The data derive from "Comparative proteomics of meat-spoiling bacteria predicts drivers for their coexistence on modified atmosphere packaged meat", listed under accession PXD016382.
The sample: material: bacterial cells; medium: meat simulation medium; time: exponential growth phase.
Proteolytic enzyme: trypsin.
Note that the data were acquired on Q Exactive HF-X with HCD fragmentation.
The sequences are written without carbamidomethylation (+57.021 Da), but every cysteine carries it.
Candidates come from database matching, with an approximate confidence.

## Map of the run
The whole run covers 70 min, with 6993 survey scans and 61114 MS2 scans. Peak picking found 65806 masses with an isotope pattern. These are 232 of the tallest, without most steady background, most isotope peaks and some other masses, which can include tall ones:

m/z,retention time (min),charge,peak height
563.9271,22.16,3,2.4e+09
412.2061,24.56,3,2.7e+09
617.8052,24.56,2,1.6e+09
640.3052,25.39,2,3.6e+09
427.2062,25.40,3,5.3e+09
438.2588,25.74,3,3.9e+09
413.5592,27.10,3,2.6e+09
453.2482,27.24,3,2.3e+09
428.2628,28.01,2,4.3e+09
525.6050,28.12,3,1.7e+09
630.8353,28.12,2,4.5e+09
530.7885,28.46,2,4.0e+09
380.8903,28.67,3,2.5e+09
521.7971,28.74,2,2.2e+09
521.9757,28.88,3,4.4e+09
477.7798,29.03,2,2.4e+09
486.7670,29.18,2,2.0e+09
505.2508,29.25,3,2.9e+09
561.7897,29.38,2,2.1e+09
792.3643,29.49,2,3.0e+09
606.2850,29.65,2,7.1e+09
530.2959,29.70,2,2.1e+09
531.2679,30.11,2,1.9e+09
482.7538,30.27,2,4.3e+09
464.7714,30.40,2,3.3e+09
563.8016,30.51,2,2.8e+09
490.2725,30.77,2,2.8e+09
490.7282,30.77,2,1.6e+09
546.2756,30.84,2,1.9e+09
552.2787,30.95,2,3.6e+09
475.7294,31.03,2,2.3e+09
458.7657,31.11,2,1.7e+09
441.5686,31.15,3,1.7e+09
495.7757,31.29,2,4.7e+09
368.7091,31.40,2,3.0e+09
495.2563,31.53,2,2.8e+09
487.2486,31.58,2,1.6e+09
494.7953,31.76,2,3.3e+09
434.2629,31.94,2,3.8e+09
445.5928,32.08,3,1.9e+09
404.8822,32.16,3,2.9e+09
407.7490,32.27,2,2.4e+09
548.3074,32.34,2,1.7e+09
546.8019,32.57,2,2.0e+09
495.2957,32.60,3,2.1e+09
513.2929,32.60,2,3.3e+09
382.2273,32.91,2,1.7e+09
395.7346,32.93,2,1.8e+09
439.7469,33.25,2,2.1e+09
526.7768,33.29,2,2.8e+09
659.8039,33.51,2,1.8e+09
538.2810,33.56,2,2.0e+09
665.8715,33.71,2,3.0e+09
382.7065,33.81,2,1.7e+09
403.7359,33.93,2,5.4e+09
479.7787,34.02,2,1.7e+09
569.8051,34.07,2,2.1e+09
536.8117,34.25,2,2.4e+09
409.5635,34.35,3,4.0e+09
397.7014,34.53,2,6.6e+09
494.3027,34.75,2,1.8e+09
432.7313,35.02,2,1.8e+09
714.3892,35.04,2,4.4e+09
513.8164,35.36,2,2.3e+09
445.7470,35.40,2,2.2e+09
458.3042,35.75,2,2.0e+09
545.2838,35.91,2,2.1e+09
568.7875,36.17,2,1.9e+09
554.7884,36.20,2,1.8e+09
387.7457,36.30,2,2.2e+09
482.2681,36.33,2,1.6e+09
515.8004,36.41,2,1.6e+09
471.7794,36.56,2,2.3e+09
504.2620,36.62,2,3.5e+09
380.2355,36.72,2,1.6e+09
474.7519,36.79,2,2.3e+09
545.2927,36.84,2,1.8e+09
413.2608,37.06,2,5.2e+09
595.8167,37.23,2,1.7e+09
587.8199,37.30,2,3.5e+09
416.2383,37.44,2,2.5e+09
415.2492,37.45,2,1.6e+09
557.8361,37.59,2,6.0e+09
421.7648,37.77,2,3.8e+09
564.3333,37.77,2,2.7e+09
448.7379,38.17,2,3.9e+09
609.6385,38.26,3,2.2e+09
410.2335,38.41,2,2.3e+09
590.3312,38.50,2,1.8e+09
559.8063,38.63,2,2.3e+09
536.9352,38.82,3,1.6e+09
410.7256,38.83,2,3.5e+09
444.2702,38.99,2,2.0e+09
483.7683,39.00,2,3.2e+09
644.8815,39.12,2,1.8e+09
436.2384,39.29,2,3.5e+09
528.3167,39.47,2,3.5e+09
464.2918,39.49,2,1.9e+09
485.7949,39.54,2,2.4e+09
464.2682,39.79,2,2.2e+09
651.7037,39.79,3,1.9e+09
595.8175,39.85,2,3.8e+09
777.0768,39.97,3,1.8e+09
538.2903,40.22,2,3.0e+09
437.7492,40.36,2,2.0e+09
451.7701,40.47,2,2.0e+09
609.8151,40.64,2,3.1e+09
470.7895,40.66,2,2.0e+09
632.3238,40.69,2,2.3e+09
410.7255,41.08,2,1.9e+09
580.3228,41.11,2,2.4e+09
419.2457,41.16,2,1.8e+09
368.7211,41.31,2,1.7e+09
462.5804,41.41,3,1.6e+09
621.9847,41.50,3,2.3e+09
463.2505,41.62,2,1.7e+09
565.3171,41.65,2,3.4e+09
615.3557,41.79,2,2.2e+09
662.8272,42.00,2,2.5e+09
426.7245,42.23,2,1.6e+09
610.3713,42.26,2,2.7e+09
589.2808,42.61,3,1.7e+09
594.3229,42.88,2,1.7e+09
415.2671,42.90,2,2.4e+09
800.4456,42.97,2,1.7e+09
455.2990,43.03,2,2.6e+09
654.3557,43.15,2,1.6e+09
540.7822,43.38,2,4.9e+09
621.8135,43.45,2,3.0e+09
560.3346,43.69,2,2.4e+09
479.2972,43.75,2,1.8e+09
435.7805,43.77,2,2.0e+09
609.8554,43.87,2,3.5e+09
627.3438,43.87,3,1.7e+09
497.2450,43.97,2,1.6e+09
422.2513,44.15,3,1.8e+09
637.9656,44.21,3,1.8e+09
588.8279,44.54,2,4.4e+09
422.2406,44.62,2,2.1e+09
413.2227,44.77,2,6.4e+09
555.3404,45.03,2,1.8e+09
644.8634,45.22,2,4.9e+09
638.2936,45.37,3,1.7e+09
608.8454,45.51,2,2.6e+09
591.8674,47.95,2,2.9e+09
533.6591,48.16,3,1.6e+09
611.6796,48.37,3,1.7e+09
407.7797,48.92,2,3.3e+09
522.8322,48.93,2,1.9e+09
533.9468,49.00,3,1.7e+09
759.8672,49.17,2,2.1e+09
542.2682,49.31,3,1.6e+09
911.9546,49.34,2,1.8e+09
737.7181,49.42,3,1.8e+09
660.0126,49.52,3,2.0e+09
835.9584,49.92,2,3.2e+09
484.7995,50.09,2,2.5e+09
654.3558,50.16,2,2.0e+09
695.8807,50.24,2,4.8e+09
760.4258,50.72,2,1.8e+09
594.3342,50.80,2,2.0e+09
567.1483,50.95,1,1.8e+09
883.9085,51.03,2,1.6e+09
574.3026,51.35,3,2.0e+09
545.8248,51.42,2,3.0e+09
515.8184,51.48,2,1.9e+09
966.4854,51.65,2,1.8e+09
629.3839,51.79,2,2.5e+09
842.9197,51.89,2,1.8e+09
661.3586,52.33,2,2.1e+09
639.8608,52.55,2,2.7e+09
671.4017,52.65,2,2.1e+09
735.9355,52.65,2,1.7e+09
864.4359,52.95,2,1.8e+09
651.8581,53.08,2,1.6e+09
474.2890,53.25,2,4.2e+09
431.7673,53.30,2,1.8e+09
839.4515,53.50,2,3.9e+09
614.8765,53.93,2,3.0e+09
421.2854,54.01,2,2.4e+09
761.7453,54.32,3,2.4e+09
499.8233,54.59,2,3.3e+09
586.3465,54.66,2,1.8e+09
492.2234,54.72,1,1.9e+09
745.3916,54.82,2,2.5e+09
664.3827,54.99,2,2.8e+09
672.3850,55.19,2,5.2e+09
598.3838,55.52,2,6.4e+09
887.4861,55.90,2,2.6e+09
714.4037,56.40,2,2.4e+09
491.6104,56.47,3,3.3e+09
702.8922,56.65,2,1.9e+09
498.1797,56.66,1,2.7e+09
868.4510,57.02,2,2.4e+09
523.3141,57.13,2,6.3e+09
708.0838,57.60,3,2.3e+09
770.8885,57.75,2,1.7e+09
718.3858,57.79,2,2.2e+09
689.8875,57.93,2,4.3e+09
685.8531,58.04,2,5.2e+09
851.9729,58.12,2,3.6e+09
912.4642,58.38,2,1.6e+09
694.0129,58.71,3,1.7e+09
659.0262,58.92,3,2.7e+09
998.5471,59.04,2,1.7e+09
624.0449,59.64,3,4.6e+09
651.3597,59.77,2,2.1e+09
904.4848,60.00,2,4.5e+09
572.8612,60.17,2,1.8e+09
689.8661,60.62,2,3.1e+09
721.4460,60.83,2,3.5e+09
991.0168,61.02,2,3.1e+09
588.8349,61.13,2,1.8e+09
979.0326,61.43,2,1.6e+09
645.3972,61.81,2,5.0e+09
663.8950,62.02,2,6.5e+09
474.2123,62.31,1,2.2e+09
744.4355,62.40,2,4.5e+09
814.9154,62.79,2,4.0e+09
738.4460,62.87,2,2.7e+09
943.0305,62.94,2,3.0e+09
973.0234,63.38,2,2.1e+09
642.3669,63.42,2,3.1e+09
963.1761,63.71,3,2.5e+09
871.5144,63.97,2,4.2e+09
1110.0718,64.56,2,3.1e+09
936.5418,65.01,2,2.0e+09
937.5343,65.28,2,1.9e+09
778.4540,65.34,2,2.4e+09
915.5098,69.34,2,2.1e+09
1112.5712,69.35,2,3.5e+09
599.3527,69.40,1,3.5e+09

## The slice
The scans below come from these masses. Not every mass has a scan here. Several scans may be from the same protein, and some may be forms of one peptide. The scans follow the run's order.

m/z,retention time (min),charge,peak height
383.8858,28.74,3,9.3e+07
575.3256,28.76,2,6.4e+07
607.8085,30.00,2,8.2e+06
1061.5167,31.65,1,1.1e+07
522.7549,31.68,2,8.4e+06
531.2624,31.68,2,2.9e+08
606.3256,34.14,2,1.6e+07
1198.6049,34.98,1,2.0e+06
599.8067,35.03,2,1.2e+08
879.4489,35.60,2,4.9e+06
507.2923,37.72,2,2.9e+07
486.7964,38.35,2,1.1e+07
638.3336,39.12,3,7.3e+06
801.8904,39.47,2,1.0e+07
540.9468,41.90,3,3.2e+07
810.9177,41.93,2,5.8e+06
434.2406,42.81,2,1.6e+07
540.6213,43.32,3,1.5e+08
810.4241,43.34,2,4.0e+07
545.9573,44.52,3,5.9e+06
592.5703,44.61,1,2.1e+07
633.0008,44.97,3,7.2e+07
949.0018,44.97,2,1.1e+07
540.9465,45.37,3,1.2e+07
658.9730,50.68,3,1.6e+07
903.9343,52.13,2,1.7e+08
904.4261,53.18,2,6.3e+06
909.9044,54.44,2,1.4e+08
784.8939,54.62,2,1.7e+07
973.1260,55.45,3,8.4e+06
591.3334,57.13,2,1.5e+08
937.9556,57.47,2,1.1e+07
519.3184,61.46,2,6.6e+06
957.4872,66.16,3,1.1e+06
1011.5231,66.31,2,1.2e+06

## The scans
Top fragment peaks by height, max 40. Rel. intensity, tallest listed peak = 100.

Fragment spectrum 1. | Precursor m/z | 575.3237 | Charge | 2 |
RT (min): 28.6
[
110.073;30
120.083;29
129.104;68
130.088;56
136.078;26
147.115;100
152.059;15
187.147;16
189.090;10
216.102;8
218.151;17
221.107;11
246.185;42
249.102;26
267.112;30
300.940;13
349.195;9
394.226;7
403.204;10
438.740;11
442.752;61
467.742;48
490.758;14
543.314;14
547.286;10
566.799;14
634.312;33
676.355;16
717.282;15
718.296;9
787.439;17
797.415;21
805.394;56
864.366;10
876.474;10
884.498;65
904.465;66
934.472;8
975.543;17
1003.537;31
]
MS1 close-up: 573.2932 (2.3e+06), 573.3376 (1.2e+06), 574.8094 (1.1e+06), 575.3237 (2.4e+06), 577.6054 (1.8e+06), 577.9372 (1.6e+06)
Proposed peptide: YLRQDEVVK, very likely, 90%
From: Glutamine synthetase (glnA, A0AAW8RGU0)
Assignments: 147.115 is y(1), 129.104 is y(1)-H2O, 904.465 is b(7), 805.394 is b(6), 130.088 is y(1)-NH3, 246.185 is y(2), 1003.537 is b(8), 136.078 is Imm-Y, 975.543 is a(8), 676.355 is b(5), 543.314 is b(4)-H2O, 403.204 is b(6)^2, 876.474 is a(7)

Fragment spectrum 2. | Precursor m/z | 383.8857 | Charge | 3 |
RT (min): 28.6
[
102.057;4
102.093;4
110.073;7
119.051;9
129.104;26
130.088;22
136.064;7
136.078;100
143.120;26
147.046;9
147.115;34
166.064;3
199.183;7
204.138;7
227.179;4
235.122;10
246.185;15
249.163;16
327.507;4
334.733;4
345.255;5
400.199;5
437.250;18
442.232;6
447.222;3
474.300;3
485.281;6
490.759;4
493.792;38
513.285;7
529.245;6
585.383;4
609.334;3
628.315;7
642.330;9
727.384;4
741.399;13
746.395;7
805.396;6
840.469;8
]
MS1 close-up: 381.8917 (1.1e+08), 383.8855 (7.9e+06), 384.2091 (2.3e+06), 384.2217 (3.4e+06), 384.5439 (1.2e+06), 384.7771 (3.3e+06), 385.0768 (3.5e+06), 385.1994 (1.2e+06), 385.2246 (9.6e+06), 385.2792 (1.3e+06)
Same neutral mass as scan 1, in a different charge state and at about the same time. The peaks in common include that scan's b(6), y(1) and y(2).
Proposed peptide: YLRQDEVVK, near certain, 99%
From: Glutamine synthetase (glnA, A0AAW8RGU0)
Assignments: 136.078 is Imm-Y, 493.792 is y(8)^2, 147.115 is y(1), 129.104 is y(1)-H2O, 130.088 is y(1)-NH3, 437.250 is y(7)^2, 249.163 is a(2), 246.185 is y(2), 513.285 is internal-LRQD, 529.245 is internal-RQDE, 485.281 is y(8)-NH3^2, 805.396 is b(6), 345.255 is y(3), 400.199 is internal-RQD, 102.057 is Imm-E, 474.300 is y(4)

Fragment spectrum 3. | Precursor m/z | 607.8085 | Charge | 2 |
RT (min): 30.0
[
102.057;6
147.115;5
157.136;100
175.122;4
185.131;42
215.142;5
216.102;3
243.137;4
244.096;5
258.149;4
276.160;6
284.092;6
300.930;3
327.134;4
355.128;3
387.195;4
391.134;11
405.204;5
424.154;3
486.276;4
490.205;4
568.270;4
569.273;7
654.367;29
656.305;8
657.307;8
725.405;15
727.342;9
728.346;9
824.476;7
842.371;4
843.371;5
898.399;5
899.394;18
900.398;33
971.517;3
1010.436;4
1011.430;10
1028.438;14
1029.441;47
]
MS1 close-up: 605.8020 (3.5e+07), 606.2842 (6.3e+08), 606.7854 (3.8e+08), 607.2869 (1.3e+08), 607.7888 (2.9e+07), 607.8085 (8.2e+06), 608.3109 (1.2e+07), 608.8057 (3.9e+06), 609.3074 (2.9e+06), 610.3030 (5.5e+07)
Proposed peptide: NEM(ox)VAPAPVDR, very likely, 90%
From: Glutamine synthetase (glnA, A0AAW8RGU0)
Assignments: 654.367 is y(6), 725.405 is y(7), 391.134 is b(3), 824.476 is y(8), 102.057 is Imm-E, 244.096 is b(2), 175.122 is y(1), 327.134 is b(3)-CH4SO, 486.276 is y(4), 490.205 is b(4), 971.517 is y(9), 216.102 is a(2)

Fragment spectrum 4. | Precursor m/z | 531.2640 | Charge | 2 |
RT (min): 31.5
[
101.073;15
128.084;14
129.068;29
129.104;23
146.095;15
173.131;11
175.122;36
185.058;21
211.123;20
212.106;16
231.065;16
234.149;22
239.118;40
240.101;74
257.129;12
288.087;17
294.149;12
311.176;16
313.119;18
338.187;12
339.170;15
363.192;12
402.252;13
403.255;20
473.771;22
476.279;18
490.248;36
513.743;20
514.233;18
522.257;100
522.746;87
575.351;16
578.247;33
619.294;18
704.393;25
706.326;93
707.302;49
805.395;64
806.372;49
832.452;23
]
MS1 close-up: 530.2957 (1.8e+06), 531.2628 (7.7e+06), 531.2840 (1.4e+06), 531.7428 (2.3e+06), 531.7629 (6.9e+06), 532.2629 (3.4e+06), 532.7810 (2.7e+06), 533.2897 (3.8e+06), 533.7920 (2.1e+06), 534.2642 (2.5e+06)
Proposed peptide: QQVSEWER, near certain, 99%
From: Glutamine synthetase (glnA, A0AAW8RGU0)
Assignments: 522.257 is p-H2O^2, 706.326 is y(5), 522.746 is p-NH3^2, 240.101 is b(2)-NH3, 805.395 is y(6), 239.118 is b(2)-H2O, 175.122 is y(1), 490.248 is y(3), 619.294 is y(4), 101.073 is a(1), 339.170 is b(3)-NH3, 257.129 is b(2), 338.187 is b(3)-H2O

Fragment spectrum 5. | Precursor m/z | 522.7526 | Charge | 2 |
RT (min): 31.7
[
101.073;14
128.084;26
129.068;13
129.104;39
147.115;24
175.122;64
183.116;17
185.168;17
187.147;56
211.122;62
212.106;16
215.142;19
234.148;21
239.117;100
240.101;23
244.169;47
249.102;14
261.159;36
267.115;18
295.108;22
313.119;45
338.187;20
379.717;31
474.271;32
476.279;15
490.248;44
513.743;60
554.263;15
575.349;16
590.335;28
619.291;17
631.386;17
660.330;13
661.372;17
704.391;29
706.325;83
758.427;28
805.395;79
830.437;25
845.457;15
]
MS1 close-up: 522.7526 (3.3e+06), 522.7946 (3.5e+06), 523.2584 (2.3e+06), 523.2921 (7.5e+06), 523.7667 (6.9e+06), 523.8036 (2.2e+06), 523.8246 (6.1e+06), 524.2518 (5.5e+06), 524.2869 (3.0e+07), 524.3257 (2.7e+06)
Compared with scan 4, this peptide measures about 17.02 Da lighter. Recurring here: scan 4's y(1), y(3), y(4), y(5) and y(6). Moved by the same mass: that scan's b(2) to 240.101.
Proposed peptide: (pyro)-QQVSEWER, very likely, 90%
From: Glutamine synthetase (glnA, A0AAW8RGU0)
Assignments: 706.325 is y(5), 805.395 is y(6), 175.122 is y(1), 513.743 is p-H2O^2, 490.248 is y(3), 240.101 is b(2), 619.291 is y(4), 212.106 is a(2), 101.073 is Imm-Q
Looks chimeric with: LSSPATLNSR, 2+, precursor 523.29. Ions: 590.335 is y(5), 661.372 is y(6), 758.427 is y(7), 845.457 is y(8)

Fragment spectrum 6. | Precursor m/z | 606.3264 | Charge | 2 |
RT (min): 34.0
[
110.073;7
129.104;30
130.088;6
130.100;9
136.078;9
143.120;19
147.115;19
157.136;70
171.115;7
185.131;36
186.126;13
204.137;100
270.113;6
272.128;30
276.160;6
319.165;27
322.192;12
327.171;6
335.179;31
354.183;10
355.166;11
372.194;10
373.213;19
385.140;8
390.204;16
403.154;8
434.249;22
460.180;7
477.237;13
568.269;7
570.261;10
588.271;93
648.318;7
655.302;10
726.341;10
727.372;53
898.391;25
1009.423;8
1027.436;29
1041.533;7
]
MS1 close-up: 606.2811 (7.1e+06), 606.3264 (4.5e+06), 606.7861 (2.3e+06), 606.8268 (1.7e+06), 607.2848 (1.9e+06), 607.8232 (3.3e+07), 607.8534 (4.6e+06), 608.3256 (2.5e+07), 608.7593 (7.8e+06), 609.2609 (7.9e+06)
Proposed peptide: GINSLPEQPEK, near certain, 99%
From: Heptaprenyl diphosphate synthase (CKN69_00745, A0A2R7ZYA5)
Assignments: 727.372 is y(6), 129.104 is y(1)-H2O, 373.213 is y(3), 143.120 is a(2), 147.115 is y(1), 355.166 is b(4)-NH3, 372.194 is b(4), 354.183 is b(4)-H2O, 1041.533 is y(9), 171.115 is b(2), 130.088 is y(1)-NH3, 276.160 is y(2)
Looks chimeric with: ALEGDASYEEK, 2+, precursor 606.28. Ions: 185.131 is b(2), 568.269 is y(4), 655.302 is y(5), 726.341 is y(6), 898.391 is y(8), 1027.436 is y(9)

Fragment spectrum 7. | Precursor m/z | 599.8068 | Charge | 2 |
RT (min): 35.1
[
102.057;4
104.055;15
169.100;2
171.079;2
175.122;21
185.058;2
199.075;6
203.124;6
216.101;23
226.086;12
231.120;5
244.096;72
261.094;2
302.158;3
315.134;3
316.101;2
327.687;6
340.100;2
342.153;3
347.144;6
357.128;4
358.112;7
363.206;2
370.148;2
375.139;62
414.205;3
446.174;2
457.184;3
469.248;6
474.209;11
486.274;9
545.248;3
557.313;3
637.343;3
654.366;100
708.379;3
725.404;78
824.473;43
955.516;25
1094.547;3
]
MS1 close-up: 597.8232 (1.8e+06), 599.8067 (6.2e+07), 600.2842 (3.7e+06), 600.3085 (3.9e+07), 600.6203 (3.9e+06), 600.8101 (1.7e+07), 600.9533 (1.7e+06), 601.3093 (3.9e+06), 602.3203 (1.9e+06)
Compared with scan 3, this peptide measures about 16.00 Da lighter. Recurring here: that scan's b(2), y(1), y(4), y(6), y(7) and y(8). Shifted by that mass: that scan's b(3) to 375.139, b(4) to 474.209, y(9) to 955.516.
Proposed peptide: NEMVAPAPVDR, near certain, 99%
From: Glutamine synthetase (glnA, A0AAW8RGU0)
Assignments: 654.366 is y(6), 725.404 is y(7), 244.096 is b(2), 375.139 is b(3), 824.473 is y(8), 955.516 is y(9), 216.101 is a(2), 175.122 is y(1), 104.055 is Imm-M, 226.086 is b(2)-H2O, 474.209 is b(4), 486.274 is y(4), 358.112 is b(3)-NH3, 469.248 is y(4)-NH3, 203.124 is internal-MV-CO, 347.144 is a(3), 327.687 is y(6)^2, 231.120 is internal-MV, 357.128 is b(3)-H2O, 102.057 is Imm-E, 557.313 is y(5), 302.158 is internal-MVA, 457.184 is b(4)-NH3, 545.248 is b(5), 637.343 is y(6)-NH3, 708.379 is y(7)-NH3, 363.206 is y(7)^2, 261.094 is internal-EM, 169.100 is internal-AP

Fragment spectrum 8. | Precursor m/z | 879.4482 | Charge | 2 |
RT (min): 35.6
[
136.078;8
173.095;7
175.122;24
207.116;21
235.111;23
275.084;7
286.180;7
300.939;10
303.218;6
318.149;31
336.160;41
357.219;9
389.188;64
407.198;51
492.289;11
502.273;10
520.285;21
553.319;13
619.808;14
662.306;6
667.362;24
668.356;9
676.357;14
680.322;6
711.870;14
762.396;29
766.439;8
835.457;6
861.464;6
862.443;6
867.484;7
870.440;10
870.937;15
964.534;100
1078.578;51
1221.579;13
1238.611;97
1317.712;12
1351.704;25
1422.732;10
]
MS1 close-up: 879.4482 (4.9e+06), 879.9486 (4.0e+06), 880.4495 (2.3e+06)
Proposed peptide: AYTAICNPTVNSYKR, near certain, 99%
From: Glutamine synthetase (glnA, A0AAW8RGU0)
Assignments: 964.534 is y(8), 1238.611 is y(10), 389.188 is b(4)-H2O, 407.198 is b(4), 1078.578 is y(9), 336.160 is b(3), 318.149 is b(3)-H2O, 762.396 is y(13)^2, 1351.704 is y(11), 667.362 is y(5), 175.122 is y(1), 235.111 is b(2), 207.116 is a(2), 520.285 is b(5), 870.937 is p-NH3^2, 711.870 is y(12)^2, 676.357 is y(11)^2, 619.808 is y(10)^2, 1221.579 is y(10)-NH3, 553.319 is y(4), 492.289 is a(5), 870.440 is p-H2O^2, 502.273 is b(5)-H2O, 1422.732 is y(12), 136.078 is Imm-Y, 286.180 is internal-TAI, 867.484 is y(7), 275.084 is internal-CN, 173.095 is internal-TA, 303.218 is y(2), 680.322 is b(6), 662.306 is b(6)-H2O

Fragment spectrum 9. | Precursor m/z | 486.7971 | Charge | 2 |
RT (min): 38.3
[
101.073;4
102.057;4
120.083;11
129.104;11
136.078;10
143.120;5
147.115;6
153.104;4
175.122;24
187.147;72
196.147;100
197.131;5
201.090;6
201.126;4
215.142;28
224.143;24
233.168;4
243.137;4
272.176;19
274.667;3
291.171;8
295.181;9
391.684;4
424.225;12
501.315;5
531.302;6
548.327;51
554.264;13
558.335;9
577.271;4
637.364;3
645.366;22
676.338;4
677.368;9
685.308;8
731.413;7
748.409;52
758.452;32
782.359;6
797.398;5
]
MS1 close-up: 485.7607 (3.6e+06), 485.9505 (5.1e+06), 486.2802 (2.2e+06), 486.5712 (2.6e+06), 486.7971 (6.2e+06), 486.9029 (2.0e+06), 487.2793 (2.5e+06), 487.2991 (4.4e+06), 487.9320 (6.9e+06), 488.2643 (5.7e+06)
Proposed peptide: TIISGPISGK, near certain, 99%
From: ATP synthase subunit a (atpB, A0A2R7ZZ38)
Assignments: 187.147 is a(2), 758.452 is y(8), 215.142 is b(2), 645.366 is y(7), 129.104 is y(1)-H2O, 558.335 is y(6), 291.171 is y(3), 147.115 is y(1), 501.315 is y(5), 197.131 is b(2)-H2O
Looks chimeric with: FKDADVPMTYDR, 3+, precursor 486.57. Ions: 175.122 is y(1), 554.264 is y(4), 577.271 is b(5), 676.338 is b(6), 685.308 is y(5), 782.359 is y(6)

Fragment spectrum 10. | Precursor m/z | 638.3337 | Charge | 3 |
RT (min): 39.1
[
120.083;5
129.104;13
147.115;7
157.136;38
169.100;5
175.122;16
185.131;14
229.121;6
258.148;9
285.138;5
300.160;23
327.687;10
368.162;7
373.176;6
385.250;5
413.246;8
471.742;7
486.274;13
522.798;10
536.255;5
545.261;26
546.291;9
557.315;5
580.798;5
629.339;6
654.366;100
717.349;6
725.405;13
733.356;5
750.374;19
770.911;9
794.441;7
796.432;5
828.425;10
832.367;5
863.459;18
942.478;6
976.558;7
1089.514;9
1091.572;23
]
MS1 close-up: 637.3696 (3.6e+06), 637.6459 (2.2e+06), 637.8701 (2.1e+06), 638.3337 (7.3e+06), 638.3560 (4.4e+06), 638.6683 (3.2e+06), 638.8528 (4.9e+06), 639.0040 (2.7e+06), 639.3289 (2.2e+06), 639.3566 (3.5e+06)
Compared with scan 3, this peptide measures about 698.38 Da heavier. The peaks in common include that scan's y(1), y(4), y(6) and y(7). Moved by the same mass: that scan's b(2) to 942.478 (b(9) here), b(3) to 1089.514 (b(10) here).
Proposed peptide: SGLDGIRNEM(ox)VAPAPVDR, very likely, 90%
From: Glutamine synthetase (glnA, A0AAW8RGU0)
Assignments: 654.366 is y(6), 545.261 is b(10)^2, 175.122 is y(1), 725.405 is y(7), 486.274 is y(4), 828.425 is y(15)^2, 327.687 is y(6)^2, 1089.514 is b(10), 258.148 is b(3), 770.911 is y(14)^2, 471.742 is b(9)^2, 373.176 is b(4), 229.121 is internal-LD, 942.478 is b(9), 536.255 is b(10)-H2O^2, 557.315 is y(5), 169.100 is internal-AP

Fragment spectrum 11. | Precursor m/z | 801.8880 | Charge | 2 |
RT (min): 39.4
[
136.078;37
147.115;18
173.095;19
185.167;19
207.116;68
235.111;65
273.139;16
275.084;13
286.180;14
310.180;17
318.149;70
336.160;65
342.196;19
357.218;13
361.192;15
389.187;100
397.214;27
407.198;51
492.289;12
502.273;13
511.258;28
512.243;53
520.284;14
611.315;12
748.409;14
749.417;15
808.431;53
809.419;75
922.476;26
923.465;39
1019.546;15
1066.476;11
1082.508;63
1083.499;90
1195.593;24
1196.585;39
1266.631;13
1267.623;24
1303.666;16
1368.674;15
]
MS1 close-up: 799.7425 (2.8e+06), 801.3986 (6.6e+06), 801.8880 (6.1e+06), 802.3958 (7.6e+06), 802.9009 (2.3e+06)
Compared with scan 8, the neutral mass is about 155.12 Da lighter. Shared peaks include that scan's b(2), b(3), b(4) and b(5). Moved by the same mass: that scan's y(5) to 512.243 (y(4) here), y(8) to 809.419 (y(7) here), y(9) to 923.465 (y(8) here), y(10) to 1083.499 (y(9) here), y(11) to 1196.585 (y(10) here).
Proposed peptide: AYTAICNPTVN(deam)SYK, very likely, 95%
From: Glutamine synthetase (glnA, A0AAW8RGU0)
Assignments: 389.187 is b(4)-H2O, 1083.499 is y(9), 809.419 is y(7), 318.149 is b(3)-H2O, 207.116 is a(2), 235.111 is b(2), 336.160 is b(3), 512.243 is y(4), 407.198 is b(4), 1196.585 is y(10), 923.465 is y(8), 136.078 is Imm-Y, 397.214 is y(3), 1267.623 is y(11), 173.095 is internal-TA, 147.115 is y(1), 310.180 is y(2), 1368.674 is y(12), 286.180 is internal-TAI, 520.284 is b(5), 275.084 is internal-CN, 502.273 is b(5)-H2O, 611.315 is y(5), 492.289 is a(5), 1066.476 is y(9)-NH3

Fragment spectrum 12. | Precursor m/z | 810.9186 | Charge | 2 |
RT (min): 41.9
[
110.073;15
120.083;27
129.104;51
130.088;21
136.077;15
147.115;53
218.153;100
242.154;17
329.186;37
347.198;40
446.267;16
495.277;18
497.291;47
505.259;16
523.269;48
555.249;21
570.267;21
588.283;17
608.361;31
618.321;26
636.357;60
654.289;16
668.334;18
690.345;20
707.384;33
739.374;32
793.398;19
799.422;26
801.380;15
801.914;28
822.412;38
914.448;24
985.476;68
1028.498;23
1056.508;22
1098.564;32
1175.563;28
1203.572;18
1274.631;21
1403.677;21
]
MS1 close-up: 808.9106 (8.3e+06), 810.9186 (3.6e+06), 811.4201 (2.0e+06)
Proposed peptide: AGLGSHIYN(deam)NFVEAK, near certain, 99%
From: Glutamine synthetase (glnA, A0AAW8RGU0)
Assignments: 218.153 is y(2), 985.476 is y(8), 636.357 is b(7), 147.115 is y(1), 129.104 is y(1)-H2O, 523.269 is b(6), 347.198 is y(3), 822.412 is y(7), 329.186 is y(3)-H2O, 707.384 is y(6), 1098.564 is y(9), 608.361 is a(7), 801.914 is p-H2O^2, 1175.563 is b(11), 120.083 is Imm-F, 618.321 is y(10)^2, 799.422 is b(8), 914.448 is b(9), 1028.498 is b(10), 130.088 is y(1)-NH3, 1403.677 is b(13), 1274.631 is b(12), 690.345 is y(12)^2, 495.277 is a(6), 242.154 is b(3), 588.283 is b(11)^2, 505.259 is b(6)-H2O, 446.267 is y(4), 136.077 is Imm-Y, 110.073 is Imm-H

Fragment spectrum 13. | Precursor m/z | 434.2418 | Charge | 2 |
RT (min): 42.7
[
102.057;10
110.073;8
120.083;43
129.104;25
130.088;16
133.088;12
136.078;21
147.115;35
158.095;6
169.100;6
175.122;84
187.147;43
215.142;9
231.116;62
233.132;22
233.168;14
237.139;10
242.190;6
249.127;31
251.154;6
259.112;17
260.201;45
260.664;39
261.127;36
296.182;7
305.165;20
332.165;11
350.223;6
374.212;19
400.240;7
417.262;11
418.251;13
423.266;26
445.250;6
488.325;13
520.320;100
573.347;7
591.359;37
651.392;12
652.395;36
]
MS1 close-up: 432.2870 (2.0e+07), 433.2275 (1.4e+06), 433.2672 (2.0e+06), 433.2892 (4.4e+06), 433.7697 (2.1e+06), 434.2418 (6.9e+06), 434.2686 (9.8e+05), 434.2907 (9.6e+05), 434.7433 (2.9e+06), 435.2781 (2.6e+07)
Proposed peptide: EFAPYLK, near certain, 98%
From: Heptaprenyl diphosphate synthase (CKN69_00745, A0A2R7ZYA5)
Assignments: 520.320 is y(4), 260.201 is y(2), 120.083 is Imm-F, 260.664 is y(4)^2, 591.359 is y(5), 261.127 is internal-PY, 147.115 is y(1), 249.127 is a(2), 423.266 is y(3), 129.104 is y(1)-H2O, 233.132 is internal-PY-CO, 136.078 is Imm-Y, 374.212 is internal-PYL, 259.112 is b(2)-H2O, 130.088 is y(1)-NH3, 332.165 is internal-APY, 102.057 is a(1), 296.182 is y(5)^2, 242.190 is y(2)-H2O, 445.250 is internal-APYL, 169.100 is internal-AP

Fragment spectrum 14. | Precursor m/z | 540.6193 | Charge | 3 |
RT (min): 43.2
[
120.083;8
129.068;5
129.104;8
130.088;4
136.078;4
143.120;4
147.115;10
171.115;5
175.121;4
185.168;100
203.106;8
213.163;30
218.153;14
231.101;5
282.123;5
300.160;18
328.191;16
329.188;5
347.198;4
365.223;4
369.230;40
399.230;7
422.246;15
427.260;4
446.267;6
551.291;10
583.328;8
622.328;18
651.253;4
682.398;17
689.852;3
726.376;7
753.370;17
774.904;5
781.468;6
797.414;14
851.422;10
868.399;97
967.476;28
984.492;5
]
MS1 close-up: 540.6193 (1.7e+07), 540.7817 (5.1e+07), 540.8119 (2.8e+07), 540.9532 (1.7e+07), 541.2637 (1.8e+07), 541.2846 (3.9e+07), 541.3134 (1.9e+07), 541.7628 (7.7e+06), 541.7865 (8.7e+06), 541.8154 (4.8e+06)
Relative to scan 12, this peptide measures about 0.99 Da lighter. The peaks in common include scan 12's y(1), y(2), y(3) and y(4). Shifted by that mass, divided by the ion's charge: that scan's y(8) to 984.492, y(12)^2 to 689.852.
Proposed peptide: AGLGSHIYNNFVEAK, very likely, 90%
From: Glutamine synthetase (glnA, A0AAW8RGU0)
Assignments: 218.153 is y(2), 147.115 is y(1), 120.083 is Imm-F, 129.104 is y(1)-H2O, 446.267 is y(4), 774.904 is y(14)^2, 984.492 is y(8), 129.068 is b(2), 329.188 is y(3)-H2O, 130.088 is y(1)-NH3, 136.078 is Imm-Y, 347.198 is y(3), 689.852 is y(12)^2
Looks chimeric with: IVDMAEGFAK, 2+, precursor 540.78. Ions: 213.163 is b(2), 328.191 is b(3), 365.223 is y(3), 422.246 is y(4), 551.291 is y(5), 622.328 is y(6), 753.370 is y(7), 868.399 is y(8), 967.476 is y(9)

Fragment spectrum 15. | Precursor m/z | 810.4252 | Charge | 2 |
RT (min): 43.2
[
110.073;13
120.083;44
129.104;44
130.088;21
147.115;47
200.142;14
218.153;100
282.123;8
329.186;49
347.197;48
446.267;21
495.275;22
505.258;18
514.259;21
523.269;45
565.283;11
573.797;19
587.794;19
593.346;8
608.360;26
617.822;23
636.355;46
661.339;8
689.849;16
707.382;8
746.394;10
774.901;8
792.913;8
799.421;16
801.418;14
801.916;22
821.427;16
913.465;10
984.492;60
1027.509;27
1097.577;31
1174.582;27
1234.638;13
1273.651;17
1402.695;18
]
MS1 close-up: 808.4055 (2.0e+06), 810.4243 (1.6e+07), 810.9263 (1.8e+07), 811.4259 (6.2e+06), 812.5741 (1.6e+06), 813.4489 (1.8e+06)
The same neutral mass as scan 14, at another charge and at about the same time. Shared peaks include that scan's y(1), y(2), y(3), y(4), y(8), y(12)^2 and y(14)^2.
Proposed peptide: AGLGSHIYNNFVEAK, near certain, 99%
From: Glutamine synthetase (glnA, A0AAW8RGU0)
Assignments: 218.153 is y(2), 984.492 is y(8), 329.186 is y(3)-H2O, 347.197 is y(3), 147.115 is y(1), 636.355 is b(7), 523.269 is b(6), 129.104 is y(1)-H2O, 120.083 is Imm-F, 1097.577 is y(9), 1027.509 is b(10), 1174.582 is b(11), 608.360 is a(7), 617.822 is y(10)^2, 495.275 is a(6), 801.916 is p-NH3^2, 446.267 is y(4), 514.259 is b(10)^2, 130.088 is y(1)-NH3, 587.794 is b(11)^2, 1402.695 is b(13), 505.258 is b(6)-H2O, 1273.651 is b(12), 821.427 is y(7), 689.849 is y(12)^2, 799.421 is b(8), 801.418 is p-H2O^2, 200.142 is y(2)-H2O, 110.073 is Imm-H, 1234.638 is y(10), 913.465 is b(9), 746.394 is y(13)^2, 661.339 is y(11)^2, 707.382 is y(6), 282.123 is internal-GSH, 774.901 is y(14)^2

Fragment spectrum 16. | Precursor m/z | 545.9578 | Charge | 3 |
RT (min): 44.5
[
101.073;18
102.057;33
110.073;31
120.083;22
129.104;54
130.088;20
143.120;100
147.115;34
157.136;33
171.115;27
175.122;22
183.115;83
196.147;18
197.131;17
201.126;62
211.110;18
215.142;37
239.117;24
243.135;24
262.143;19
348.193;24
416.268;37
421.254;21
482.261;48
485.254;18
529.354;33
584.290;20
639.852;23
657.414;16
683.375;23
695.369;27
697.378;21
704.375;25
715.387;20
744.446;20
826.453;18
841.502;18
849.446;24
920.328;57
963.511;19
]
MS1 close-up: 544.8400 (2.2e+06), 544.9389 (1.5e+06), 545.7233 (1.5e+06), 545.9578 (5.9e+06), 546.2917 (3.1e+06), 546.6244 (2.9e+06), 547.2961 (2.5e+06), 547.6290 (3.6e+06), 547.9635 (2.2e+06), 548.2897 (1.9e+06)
Proposed peptide: EVETTIHDLLHSGGK, near certain, 99%
From: Heptaprenyl diphosphate synthase (CKN69_00745, A0A2R7ZYA5)
Assignments: 201.126 is a(2), 129.104 is y(1)-H2O, 482.261 is y(9)^2, 147.115 is y(1), 102.057 is a(1), 110.073 is Imm-H, 695.369 is y(13)-H2O^2, 704.375 is y(13)^2, 348.193 is y(4), 639.852 is y(12)^2, 130.088 is y(1)-NH3, 963.511 is y(9), 485.254 is y(5), 826.453 is y(8), 211.110 is b(2)-H2O

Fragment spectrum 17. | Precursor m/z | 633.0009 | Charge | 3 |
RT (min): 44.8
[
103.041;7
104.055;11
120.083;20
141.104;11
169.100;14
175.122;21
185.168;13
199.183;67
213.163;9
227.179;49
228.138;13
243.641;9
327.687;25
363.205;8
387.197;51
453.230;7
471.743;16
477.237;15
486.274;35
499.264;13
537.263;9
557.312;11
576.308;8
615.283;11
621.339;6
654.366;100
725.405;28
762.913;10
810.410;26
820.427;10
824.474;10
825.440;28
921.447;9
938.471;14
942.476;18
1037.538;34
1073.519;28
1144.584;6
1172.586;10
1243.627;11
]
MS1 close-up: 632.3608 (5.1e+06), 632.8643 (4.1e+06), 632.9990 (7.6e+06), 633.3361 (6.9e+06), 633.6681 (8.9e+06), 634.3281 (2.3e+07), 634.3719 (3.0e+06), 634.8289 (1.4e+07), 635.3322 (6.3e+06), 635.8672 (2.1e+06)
Compared with scan 10, this peptide measures about 16.00 Da lighter. Recurring here: that scan's b(9), b(9)^2, y(1), y(4), y(5), y(6), y(6)^2 and y(7). Moved by the same mass, divided by the ion's charge: that scan's b(10) to 1073.519, b(10)^2 to 537.263, y(14)^2 to 762.913, y(15)^2 to 820.427.
Proposed peptide: SGLDGIRNEMVAPAPVDR, near certain, 99%
From: Glutamine synthetase (glnA, A0AAW8RGU0)
Assignments: 654.366 is y(6), 486.274 is y(4), 725.405 is y(7), 1073.519 is b(10), 327.687 is y(6)^2, 175.122 is y(1), 942.476 is b(9), 471.743 is b(9)^2, 169.100 is internal-AP, 141.104 is internal-AP-CO, 557.312 is y(5), 1243.627 is b(12), 104.055 is Imm-M, 824.474 is y(8), 820.427 is y(15)^2, 762.913 is y(14)^2, 1172.586 is b(11), 243.641 is y(4)^2, 537.263 is b(10)^2, 363.205 is y(7)^2
Looks chimeric with: IIVQSFVGGTDK, 2+, precursor 632.36. Ions: 227.179 is b(2), 477.237 is y(5), 576.308 is y(6), 810.410 is y(8), 938.471 is y(9), 1037.538 is y(10)

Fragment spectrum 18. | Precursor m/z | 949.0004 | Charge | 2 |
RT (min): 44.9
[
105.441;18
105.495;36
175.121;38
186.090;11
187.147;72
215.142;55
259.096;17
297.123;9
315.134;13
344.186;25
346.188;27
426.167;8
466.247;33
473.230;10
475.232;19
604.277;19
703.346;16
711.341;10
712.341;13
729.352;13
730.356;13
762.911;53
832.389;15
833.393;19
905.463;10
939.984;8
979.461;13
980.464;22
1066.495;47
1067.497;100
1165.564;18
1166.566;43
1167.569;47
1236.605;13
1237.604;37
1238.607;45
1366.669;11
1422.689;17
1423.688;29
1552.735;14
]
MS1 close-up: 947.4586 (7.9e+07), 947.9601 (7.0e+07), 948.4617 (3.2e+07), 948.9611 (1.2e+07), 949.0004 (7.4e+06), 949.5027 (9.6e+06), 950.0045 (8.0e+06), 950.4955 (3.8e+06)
Proposed peptide: SGLDGIRNEMVAPAPVDR, toss-up, 60%
From: Glutamine synthetase (glnA, A0AAW8RGU0), if the peptide is right
Assignments: 762.911 is y(14)^2, 175.121 is y(1), 905.463 is y(17)^2, 939.984 is p-H2O^2

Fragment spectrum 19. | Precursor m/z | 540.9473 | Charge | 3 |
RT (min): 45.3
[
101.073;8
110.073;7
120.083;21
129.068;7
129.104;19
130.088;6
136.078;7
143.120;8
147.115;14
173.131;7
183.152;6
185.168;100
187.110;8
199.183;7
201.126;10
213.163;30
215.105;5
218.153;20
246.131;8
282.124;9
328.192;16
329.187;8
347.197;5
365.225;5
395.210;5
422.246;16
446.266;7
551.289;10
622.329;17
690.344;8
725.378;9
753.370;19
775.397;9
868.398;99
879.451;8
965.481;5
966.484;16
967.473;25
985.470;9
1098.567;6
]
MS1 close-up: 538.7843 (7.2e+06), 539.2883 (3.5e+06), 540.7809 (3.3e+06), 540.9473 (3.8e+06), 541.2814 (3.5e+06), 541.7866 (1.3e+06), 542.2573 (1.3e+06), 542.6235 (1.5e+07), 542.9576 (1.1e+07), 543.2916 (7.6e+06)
The same neutral mass as scan 12, at another charge, but 3 min later. Recurring here: scan 12's y(1), y(2), y(3), y(4), y(8), y(9) and y(12)^2.
Proposed peptide: AGLGSHIYN(deam)NFVEAK, toss-up, 60%; alternatively AGLGSHIYNN(deam)FVEAK, toss-up, 40%
The fragments leave the site open.
From: Glutamine synthetase (glnA, A0AAW8RGU0)
Assignments (first sequence): 967.473 is y(8)-H2O, 120.083 is Imm-F, 218.153 is y(2), 129.104 is y(1)-H2O, 147.115 is y(1), 201.126 is y(2)-NH3, 775.397 is y(14)^2, 985.470 is y(8), 282.124 is internal-GSH, 329.187 is y(3)-H2O, 101.073 is a(2), 690.344 is y(12)^2, 446.266 is y(4), 136.078 is Imm-Y, 129.068 is b(2), 110.073 is Imm-H, 130.088 is y(1)-NH3, 1098.567 is y(9), 347.197 is y(3), 395.210 is internal-LGSH

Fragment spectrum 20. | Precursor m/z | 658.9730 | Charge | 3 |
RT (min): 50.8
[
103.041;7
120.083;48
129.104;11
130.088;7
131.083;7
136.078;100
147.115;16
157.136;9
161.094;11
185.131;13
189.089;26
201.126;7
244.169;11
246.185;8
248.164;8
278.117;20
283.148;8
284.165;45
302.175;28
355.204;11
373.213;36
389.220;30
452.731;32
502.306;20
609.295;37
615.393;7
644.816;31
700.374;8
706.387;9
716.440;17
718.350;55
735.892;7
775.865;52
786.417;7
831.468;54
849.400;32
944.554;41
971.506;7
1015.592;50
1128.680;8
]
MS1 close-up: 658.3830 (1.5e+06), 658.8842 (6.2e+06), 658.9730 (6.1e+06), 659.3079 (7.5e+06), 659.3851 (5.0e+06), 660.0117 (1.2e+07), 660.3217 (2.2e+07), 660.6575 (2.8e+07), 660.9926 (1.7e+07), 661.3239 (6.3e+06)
Proposed peptide: GGYFDFAPTDLGENCRR, very likely, 90%
From: Glutamine synthetase (glnA, A0AAW8RGU0)
Assignments: 136.078 is Imm-Y, 718.350 is y(12)^2, 775.865 is y(13)^2, 120.083 is Imm-F, 609.295 is y(10)^2, 452.731 is y(7)^2, 849.400 is y(14)^2, 644.816 is y(11)^2, 278.117 is b(3)
Looks chimeric with: TSLAIDTILNQK, 2+, precursor 658.88. Ions: 147.115 is y(1), 189.089 is b(2), 302.175 is b(3), 373.213 is b(4), 389.220 is y(3), 502.306 is y(4), 615.393 is y(5), 716.440 is y(6), 831.468 is y(7), 944.554 is y(8), 1015.592 is y(9), 1128.680 is y(10)

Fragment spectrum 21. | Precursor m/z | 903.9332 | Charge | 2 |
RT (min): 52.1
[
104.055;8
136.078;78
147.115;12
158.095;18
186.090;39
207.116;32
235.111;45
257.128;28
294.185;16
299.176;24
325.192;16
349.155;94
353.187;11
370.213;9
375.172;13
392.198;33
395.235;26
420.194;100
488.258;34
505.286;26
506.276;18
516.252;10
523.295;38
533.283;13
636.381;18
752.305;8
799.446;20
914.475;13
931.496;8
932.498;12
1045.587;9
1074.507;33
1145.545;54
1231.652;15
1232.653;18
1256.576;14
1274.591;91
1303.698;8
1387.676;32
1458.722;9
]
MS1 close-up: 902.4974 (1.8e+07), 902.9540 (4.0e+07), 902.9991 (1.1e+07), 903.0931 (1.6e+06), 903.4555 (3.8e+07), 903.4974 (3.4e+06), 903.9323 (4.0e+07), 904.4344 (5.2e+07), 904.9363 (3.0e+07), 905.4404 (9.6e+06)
Proposed peptide: YANAIEACDYIQTFK, near certain, 99%
From: Glutamine synthetase (glnA, A0AAW8RGU0)
Assignments: 420.194 is b(4), 349.155 is b(3), 1274.591 is y(10), 136.078 is Imm-Y, 1145.545 is y(9), 235.111 is b(2), 186.090 is internal-AN, 523.295 is y(4), 392.198 is a(4), 1074.507 is y(8), 207.116 is a(2), 1387.676 is y(11), 257.128 is internal-ANA, 505.286 is y(4)-H2O, 395.235 is y(3), 299.176 is internal-NAI, 799.446 is y(6), 636.381 is y(5), 158.095 is internal-AN-CO, 294.185 is y(2), 1256.576 is y(10)-H2O, 533.283 is b(5), 914.475 is y(7), 147.115 is y(1), 516.252 is b(5)-NH3, 370.213 is internal-ANAI, 1458.722 is y(12)

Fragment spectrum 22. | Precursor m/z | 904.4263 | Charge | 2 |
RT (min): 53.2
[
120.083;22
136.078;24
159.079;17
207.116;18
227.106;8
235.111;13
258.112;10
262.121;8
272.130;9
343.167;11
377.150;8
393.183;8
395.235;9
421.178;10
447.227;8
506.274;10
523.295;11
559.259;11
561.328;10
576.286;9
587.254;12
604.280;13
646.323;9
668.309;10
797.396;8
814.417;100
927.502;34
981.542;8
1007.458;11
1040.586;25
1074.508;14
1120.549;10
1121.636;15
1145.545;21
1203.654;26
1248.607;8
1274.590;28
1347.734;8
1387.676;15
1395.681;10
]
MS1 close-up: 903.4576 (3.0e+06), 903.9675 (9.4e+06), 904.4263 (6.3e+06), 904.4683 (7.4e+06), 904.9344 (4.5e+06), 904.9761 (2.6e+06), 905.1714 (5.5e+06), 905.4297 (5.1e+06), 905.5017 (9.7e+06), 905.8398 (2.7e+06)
Relative to scan 21, this peptide measures about 0.99 Da heavier. Shared peaks include scan 21's b(2), y(3), y(4), y(8), y(9), y(10) and y(11). Moved by the same mass: scan 21's b(4) to 421.178.
Proposed peptide: YAN(deam)AIEACDYIQTFK, very likely, 95%
From: Glutamine synthetase (glnA, A0AAW8RGU0)
Assignments: 1274.590 is y(10), 136.078 is Imm-Y, 120.083 is Imm-F, 1145.545 is y(9), 207.116 is a(2), 1387.676 is y(11), 1074.508 is y(8), 235.111 is b(2), 523.295 is y(4), 258.112 is internal-AN(deam)A, 421.178 is b(4), 506.274 is y(4)-NH3, 395.235 is y(3), 393.183 is a(4)

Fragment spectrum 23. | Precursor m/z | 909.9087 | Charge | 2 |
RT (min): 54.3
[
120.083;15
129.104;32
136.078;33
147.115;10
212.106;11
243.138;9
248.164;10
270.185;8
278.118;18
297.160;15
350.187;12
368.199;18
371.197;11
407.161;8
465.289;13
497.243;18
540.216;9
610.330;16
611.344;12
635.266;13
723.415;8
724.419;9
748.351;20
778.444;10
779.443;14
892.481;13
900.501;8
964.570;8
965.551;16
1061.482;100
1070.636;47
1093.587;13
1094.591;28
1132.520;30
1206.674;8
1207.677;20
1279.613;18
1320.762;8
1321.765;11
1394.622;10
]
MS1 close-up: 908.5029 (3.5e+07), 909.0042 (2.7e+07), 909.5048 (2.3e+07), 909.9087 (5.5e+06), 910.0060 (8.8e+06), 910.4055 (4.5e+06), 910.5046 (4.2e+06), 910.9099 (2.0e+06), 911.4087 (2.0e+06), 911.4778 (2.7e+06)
Proposed peptide: GGYFDFAPTDLGENCR, very likely, 90%
From: Glutamine synthetase (glnA, A0AAW8RGU0)
Assignments: 1061.482 is y(9), 136.078 is Imm-Y, 1132.520 is y(10), 748.351 is y(6), 278.118 is b(3), 120.083 is Imm-F, 635.266 is y(5), 1394.622 is y(12), 540.216 is b(5)

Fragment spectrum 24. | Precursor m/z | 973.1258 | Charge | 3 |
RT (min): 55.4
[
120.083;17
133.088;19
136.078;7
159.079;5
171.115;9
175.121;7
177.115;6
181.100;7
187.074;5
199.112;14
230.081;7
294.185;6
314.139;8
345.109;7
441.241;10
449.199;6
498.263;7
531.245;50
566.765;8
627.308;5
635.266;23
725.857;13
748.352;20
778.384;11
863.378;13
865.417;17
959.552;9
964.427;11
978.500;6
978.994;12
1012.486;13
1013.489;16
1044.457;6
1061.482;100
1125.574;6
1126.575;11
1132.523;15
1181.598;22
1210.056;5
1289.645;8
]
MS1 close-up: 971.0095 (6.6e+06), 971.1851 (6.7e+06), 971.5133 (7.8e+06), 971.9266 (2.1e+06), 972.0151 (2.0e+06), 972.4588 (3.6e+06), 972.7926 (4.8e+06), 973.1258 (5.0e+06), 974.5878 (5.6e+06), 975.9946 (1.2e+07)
Proposed peptide: GEPTLELNDKGGYFDFAPTDLGENCR via the M+2 peak, likely, 80%; alternatively GEPTLELN(deam)DKGGYFDFAPTDLGENCR via the M+1 peak, long shot, 10%
The 1 Da shift has two readings: isotope or deamidation.
From: Glutamine synthetase (glnA, A0AAW8RGU0)
Assignments (first sequence): 1061.482 is y(9), 531.245 is y(9)^2, 635.266 is y(5), 748.352 is y(6), 120.083 is Imm-F, 1132.523 is y(10), 199.112 is internal-PT, 863.378 is y(7), 964.427 is y(8), 441.241 is internal-EPTL, 171.115 is internal-LG, 566.765 is y(10)^2, 314.139 is internal-PTD, 136.078 is Imm-Y, 498.263 is b(5), 230.081 is internal-ND, 181.100 is internal-PT-H2O, 175.121 is y(1), 449.199 is y(3), 1044.457 is y(9)-NH3, 159.079 is a(2), 187.074 is b(2), 627.308 is b(6)

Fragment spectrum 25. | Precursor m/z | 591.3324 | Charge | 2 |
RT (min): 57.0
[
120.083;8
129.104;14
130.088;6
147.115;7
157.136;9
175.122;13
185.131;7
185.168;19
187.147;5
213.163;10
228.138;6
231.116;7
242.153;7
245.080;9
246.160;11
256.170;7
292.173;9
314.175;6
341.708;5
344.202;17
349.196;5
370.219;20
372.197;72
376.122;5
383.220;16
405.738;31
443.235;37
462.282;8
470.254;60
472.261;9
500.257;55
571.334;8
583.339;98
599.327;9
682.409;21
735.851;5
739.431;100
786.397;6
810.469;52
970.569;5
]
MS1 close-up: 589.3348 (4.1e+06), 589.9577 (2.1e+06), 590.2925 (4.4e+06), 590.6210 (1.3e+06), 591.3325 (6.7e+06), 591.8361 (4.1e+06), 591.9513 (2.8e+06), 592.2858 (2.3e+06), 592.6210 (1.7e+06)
Proposed peptide: (pyro)-QFLAGVLSHAR, near certain, 99%
From: Glutamine synthetase (glnA, A0AAW8RGU0)
Assignments: 739.431 is y(7), 583.339 is y(5), 372.197 is b(3), 470.254 is y(4), 500.257 is b(5), 810.469 is y(8), 443.235 is b(4), 405.738 is y(8)^2, 682.409 is y(6), 370.219 is y(7)^2, 185.168 is internal-VL-CO, 344.202 is a(3), 383.220 is y(3), 175.122 is y(1), 246.160 is y(2), 213.163 is internal-VL, 292.173 is y(5)^2, 599.327 is b(6), 472.261 is a(5), 157.136 is internal-LA-CO, 462.282 is y(9)^2, 571.334 is a(6), 120.083 is Imm-F, 231.116 is a(2), 242.153 is internal-LAG, 185.131 is internal-LA, 228.138 is internal-AGV, 341.708 is y(6)^2

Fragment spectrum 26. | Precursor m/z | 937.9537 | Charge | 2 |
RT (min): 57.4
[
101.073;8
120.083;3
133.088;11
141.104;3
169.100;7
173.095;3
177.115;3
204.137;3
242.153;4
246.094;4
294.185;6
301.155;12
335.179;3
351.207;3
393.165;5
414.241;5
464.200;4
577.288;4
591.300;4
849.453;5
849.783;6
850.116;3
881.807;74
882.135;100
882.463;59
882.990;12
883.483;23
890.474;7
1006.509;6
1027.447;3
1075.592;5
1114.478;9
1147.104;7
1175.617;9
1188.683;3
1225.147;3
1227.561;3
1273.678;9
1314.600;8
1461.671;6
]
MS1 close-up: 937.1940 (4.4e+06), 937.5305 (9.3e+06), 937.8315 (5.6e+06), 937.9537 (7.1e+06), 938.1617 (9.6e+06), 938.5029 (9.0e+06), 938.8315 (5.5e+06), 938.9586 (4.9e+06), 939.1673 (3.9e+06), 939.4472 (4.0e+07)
Proposed peptide: TAQLFSLSCFEGAQMGK, very likely, 90%
From: Heptaprenyl diphosphate synthase (CKN69_00745, A0A2R7ZYA5)
Assignments: 301.155 is b(3), 1114.478 is y(10), 1314.600 is y(12), 101.073 is Imm-Q, 1461.671 is y(13), 414.241 is b(4), 591.300 is y(6), 1027.447 is y(9), 204.137 is y(2), 120.083 is Imm-F, 1227.561 is y(11), 335.179 is y(3), 173.095 is b(2)

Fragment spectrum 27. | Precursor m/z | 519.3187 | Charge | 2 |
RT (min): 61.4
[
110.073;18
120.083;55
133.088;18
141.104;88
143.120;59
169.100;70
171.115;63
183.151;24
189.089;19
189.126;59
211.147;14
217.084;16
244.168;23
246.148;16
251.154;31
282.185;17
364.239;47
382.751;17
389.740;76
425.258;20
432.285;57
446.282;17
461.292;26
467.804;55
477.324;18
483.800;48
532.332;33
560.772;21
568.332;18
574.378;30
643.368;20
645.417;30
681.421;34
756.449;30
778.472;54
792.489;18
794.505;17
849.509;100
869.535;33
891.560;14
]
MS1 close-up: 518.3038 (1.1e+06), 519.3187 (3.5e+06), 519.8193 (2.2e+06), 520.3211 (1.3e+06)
Proposed peptide: APIIHLFGLG, near certain, 99%
From: ATP synthase subunit a (atpB, A0A2R7ZZ38)
Assignments: 849.509 is b(8), 141.104 is a(2), 169.100 is b(2), 171.115 is y(2)-H2O, 189.126 is y(2), 120.083 is Imm-F, 483.800 is y(9)^2, 364.239 is internal-IIH, 532.332 is b(5), 869.535 is y(8), 251.154 is internal-IH, 645.417 is b(6), 574.378 is internal-PIIHL, 756.449 is y(7), 461.292 is internal-PIIH, 183.151 is internal-PI-CO, 643.368 is y(6), 425.258 is b(8)^2, 792.489 is b(7), 110.073 is Imm-H, 477.324 is internal-IIHL, 282.185 is b(3), 246.148 is y(3), 211.147 is internal-PI

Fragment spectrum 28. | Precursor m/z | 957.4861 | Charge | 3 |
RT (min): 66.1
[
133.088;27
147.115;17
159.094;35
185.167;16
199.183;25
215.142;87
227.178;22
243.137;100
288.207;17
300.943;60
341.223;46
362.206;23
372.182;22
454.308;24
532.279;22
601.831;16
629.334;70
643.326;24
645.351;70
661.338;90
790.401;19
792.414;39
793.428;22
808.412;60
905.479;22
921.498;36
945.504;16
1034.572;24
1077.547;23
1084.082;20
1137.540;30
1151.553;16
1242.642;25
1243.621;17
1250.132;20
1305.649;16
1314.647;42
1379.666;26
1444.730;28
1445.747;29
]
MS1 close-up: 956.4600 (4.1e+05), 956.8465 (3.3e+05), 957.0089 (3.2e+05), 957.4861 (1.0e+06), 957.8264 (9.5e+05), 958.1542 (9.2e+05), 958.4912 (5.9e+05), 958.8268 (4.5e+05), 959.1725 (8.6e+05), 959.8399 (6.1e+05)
Proposed peptide: IEESDMYLRPDLTSWLIFPW(ox)GTGK, likely, 80%; alternatively IEESDMYLRPDLTSWLIFP(ox)WGTGK, long shot, 10%
The fragments leave the site open.
From: Glutamine synthetase (glnA, A0AAW8RGU0)
Assignments (first sequence): 243.137 is b(2), 661.338 is y(6), 215.142 is a(2), 645.351 is y(11)-H2O^2, 808.412 is y(7), 1314.647 is y(22)^2, 921.498 is y(8), 159.094 is Imm-W, 1137.540 is b(9), 199.183 is internal-LI-CO, 1034.572 is y(9), 643.326 is y(6)-H2O, 362.206 is y(4), 372.182 is b(3), 227.178 is internal-LI, 1250.132 is y(21)^2, 790.401 is y(7)-H2O, 147.115 is y(1), 945.504 is y(16)^2, 601.831 is y(10)-H2O^2, 1305.649 is y(22)-H2O^2

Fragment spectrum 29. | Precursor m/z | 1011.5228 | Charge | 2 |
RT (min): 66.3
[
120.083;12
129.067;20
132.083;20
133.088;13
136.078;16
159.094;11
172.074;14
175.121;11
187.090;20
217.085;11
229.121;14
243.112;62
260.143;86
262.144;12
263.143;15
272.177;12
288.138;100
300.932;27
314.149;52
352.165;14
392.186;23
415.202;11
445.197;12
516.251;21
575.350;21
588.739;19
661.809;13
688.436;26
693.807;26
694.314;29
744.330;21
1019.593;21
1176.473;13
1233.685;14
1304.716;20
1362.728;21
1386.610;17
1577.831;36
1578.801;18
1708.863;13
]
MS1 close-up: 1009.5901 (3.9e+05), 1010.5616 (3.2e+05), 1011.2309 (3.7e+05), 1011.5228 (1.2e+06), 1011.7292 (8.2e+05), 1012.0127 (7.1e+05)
Proposed peptide: NGAAMSQEDVTMVLSLIDK, very likely, 90%
From: Heptaprenyl diphosphate synthase (CKN69_00745, A0A2R7ZYA5)
Assignments: 243.112 is b(3), 314.149 is b(4), 1577.831 is y(14), 688.436 is y(6), 575.350 is y(5), 1362.728 is y(12), 1019.593 is y(9), 172.074 is b(2), 1233.685 is y(11), 1708.863 is y(15), 445.197 is b(5), 262.144 is y(2)

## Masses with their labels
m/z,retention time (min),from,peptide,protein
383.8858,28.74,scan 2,YLRQDEVVK,glnA
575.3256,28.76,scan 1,YLRQDEVVK,glnA
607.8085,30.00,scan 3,NEM(ox)VAPAPVDR,glnA
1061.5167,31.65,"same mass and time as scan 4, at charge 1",QQVSEWER,glnA
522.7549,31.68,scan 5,(pyro)-QQVSEWER,glnA
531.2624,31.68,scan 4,QQVSEWER,glnA
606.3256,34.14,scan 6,GINSLPEQPEK,Heptaprenyl diphosphate synthase (A0A2R7ZYA5)
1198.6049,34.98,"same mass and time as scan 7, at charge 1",NEMVAPAPVDR,glnA
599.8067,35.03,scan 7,NEMVAPAPVDR,glnA
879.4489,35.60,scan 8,AYTAICNPTVNSYKR,glnA
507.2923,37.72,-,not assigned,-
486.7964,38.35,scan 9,TIISGPISGK,atpB
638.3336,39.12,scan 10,SGLDGIRNEM(ox)VAPAPVDR,glnA
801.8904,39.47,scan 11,AYTAICNPTVN(deam)SYK,glnA
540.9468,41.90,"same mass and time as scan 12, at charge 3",AGLGSHIYN(deam)NFVEAK,glnA
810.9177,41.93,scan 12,AGLGSHIYN(deam)NFVEAK,glnA
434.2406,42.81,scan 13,EFAPYLK,Heptaprenyl diphosphate synthase (A0A2R7ZYA5)
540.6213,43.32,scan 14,AGLGSHIYNNFVEAK,glnA
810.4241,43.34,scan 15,AGLGSHIYNNFVEAK,glnA
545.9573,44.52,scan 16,EVETTIHDLLHSGGK,Heptaprenyl diphosphate synthase (A0A2R7ZYA5)
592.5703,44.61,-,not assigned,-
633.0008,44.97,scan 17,SGLDGIRNEMVAPAPVDR,glnA
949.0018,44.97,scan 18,SGLDGIRNEMVAPAPVDR (uncertain),"glnA, if the peptide is right"
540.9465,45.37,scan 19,AGLGSHIYN(deam)NFVEAK (site uncertain),glnA
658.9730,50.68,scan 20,GGYFDFAPTDLGENCRR,glnA
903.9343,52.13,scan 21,YANAIEACDYIQTFK,glnA
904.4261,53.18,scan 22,YAN(deam)AIEACDYIQTFK,glnA
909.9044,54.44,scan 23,GGYFDFAPTDLGENCR,glnA
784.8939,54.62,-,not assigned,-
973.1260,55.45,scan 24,GEPTLELNDKGGYFDFAPTDLGENCR via the M+2 peak (uncertain),glnA
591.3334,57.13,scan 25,(pyro)-QFLAGVLSHAR,glnA
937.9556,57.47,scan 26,TAQLFSLSCFEGAQMGK,Heptaprenyl diphosphate synthase (A0A2R7ZYA5)
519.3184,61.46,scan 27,APIIHLFGLG,atpB
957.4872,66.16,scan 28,IEESDMYLRPDLTSWLIFPW(ox)GTGK (site uncertain),glnA
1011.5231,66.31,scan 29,NGAAMSQEDVTMVLSLIDK,Heptaprenyl diphosphate synthase (A0A2R7ZYA5)

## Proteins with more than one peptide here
- Scans 1, 2, 3, 4, 5, 7, 8, 10, 11, 12, 14, 15, 17, 19, 20, 21, 22, 23, 24, 25 and 28: 13 peptides of Glutamine synthetase (glnA, A0AAW8RGU0). These scans cover residues 63-86, 144-170, 201-215, 273-298, 353-370, 398-421 and 430-437 of its 444 residues. Scan 18 may belong here too.
- Scans 6, 13, 16, 26 and 29: 5 peptides of Heptaprenyl diphosphate synthase (CKN69_00745, A0A2R7ZYA5). These scans cover residues 34-48, 178-194, 257-282 and 303-313 of its 328 residues.
- Scans 9 and 27: 2 peptides of ATP synthase subunit a (atpB, A0A2R7ZZ38). These scans cover residues 5-14 and 61-70 of its 238 residues.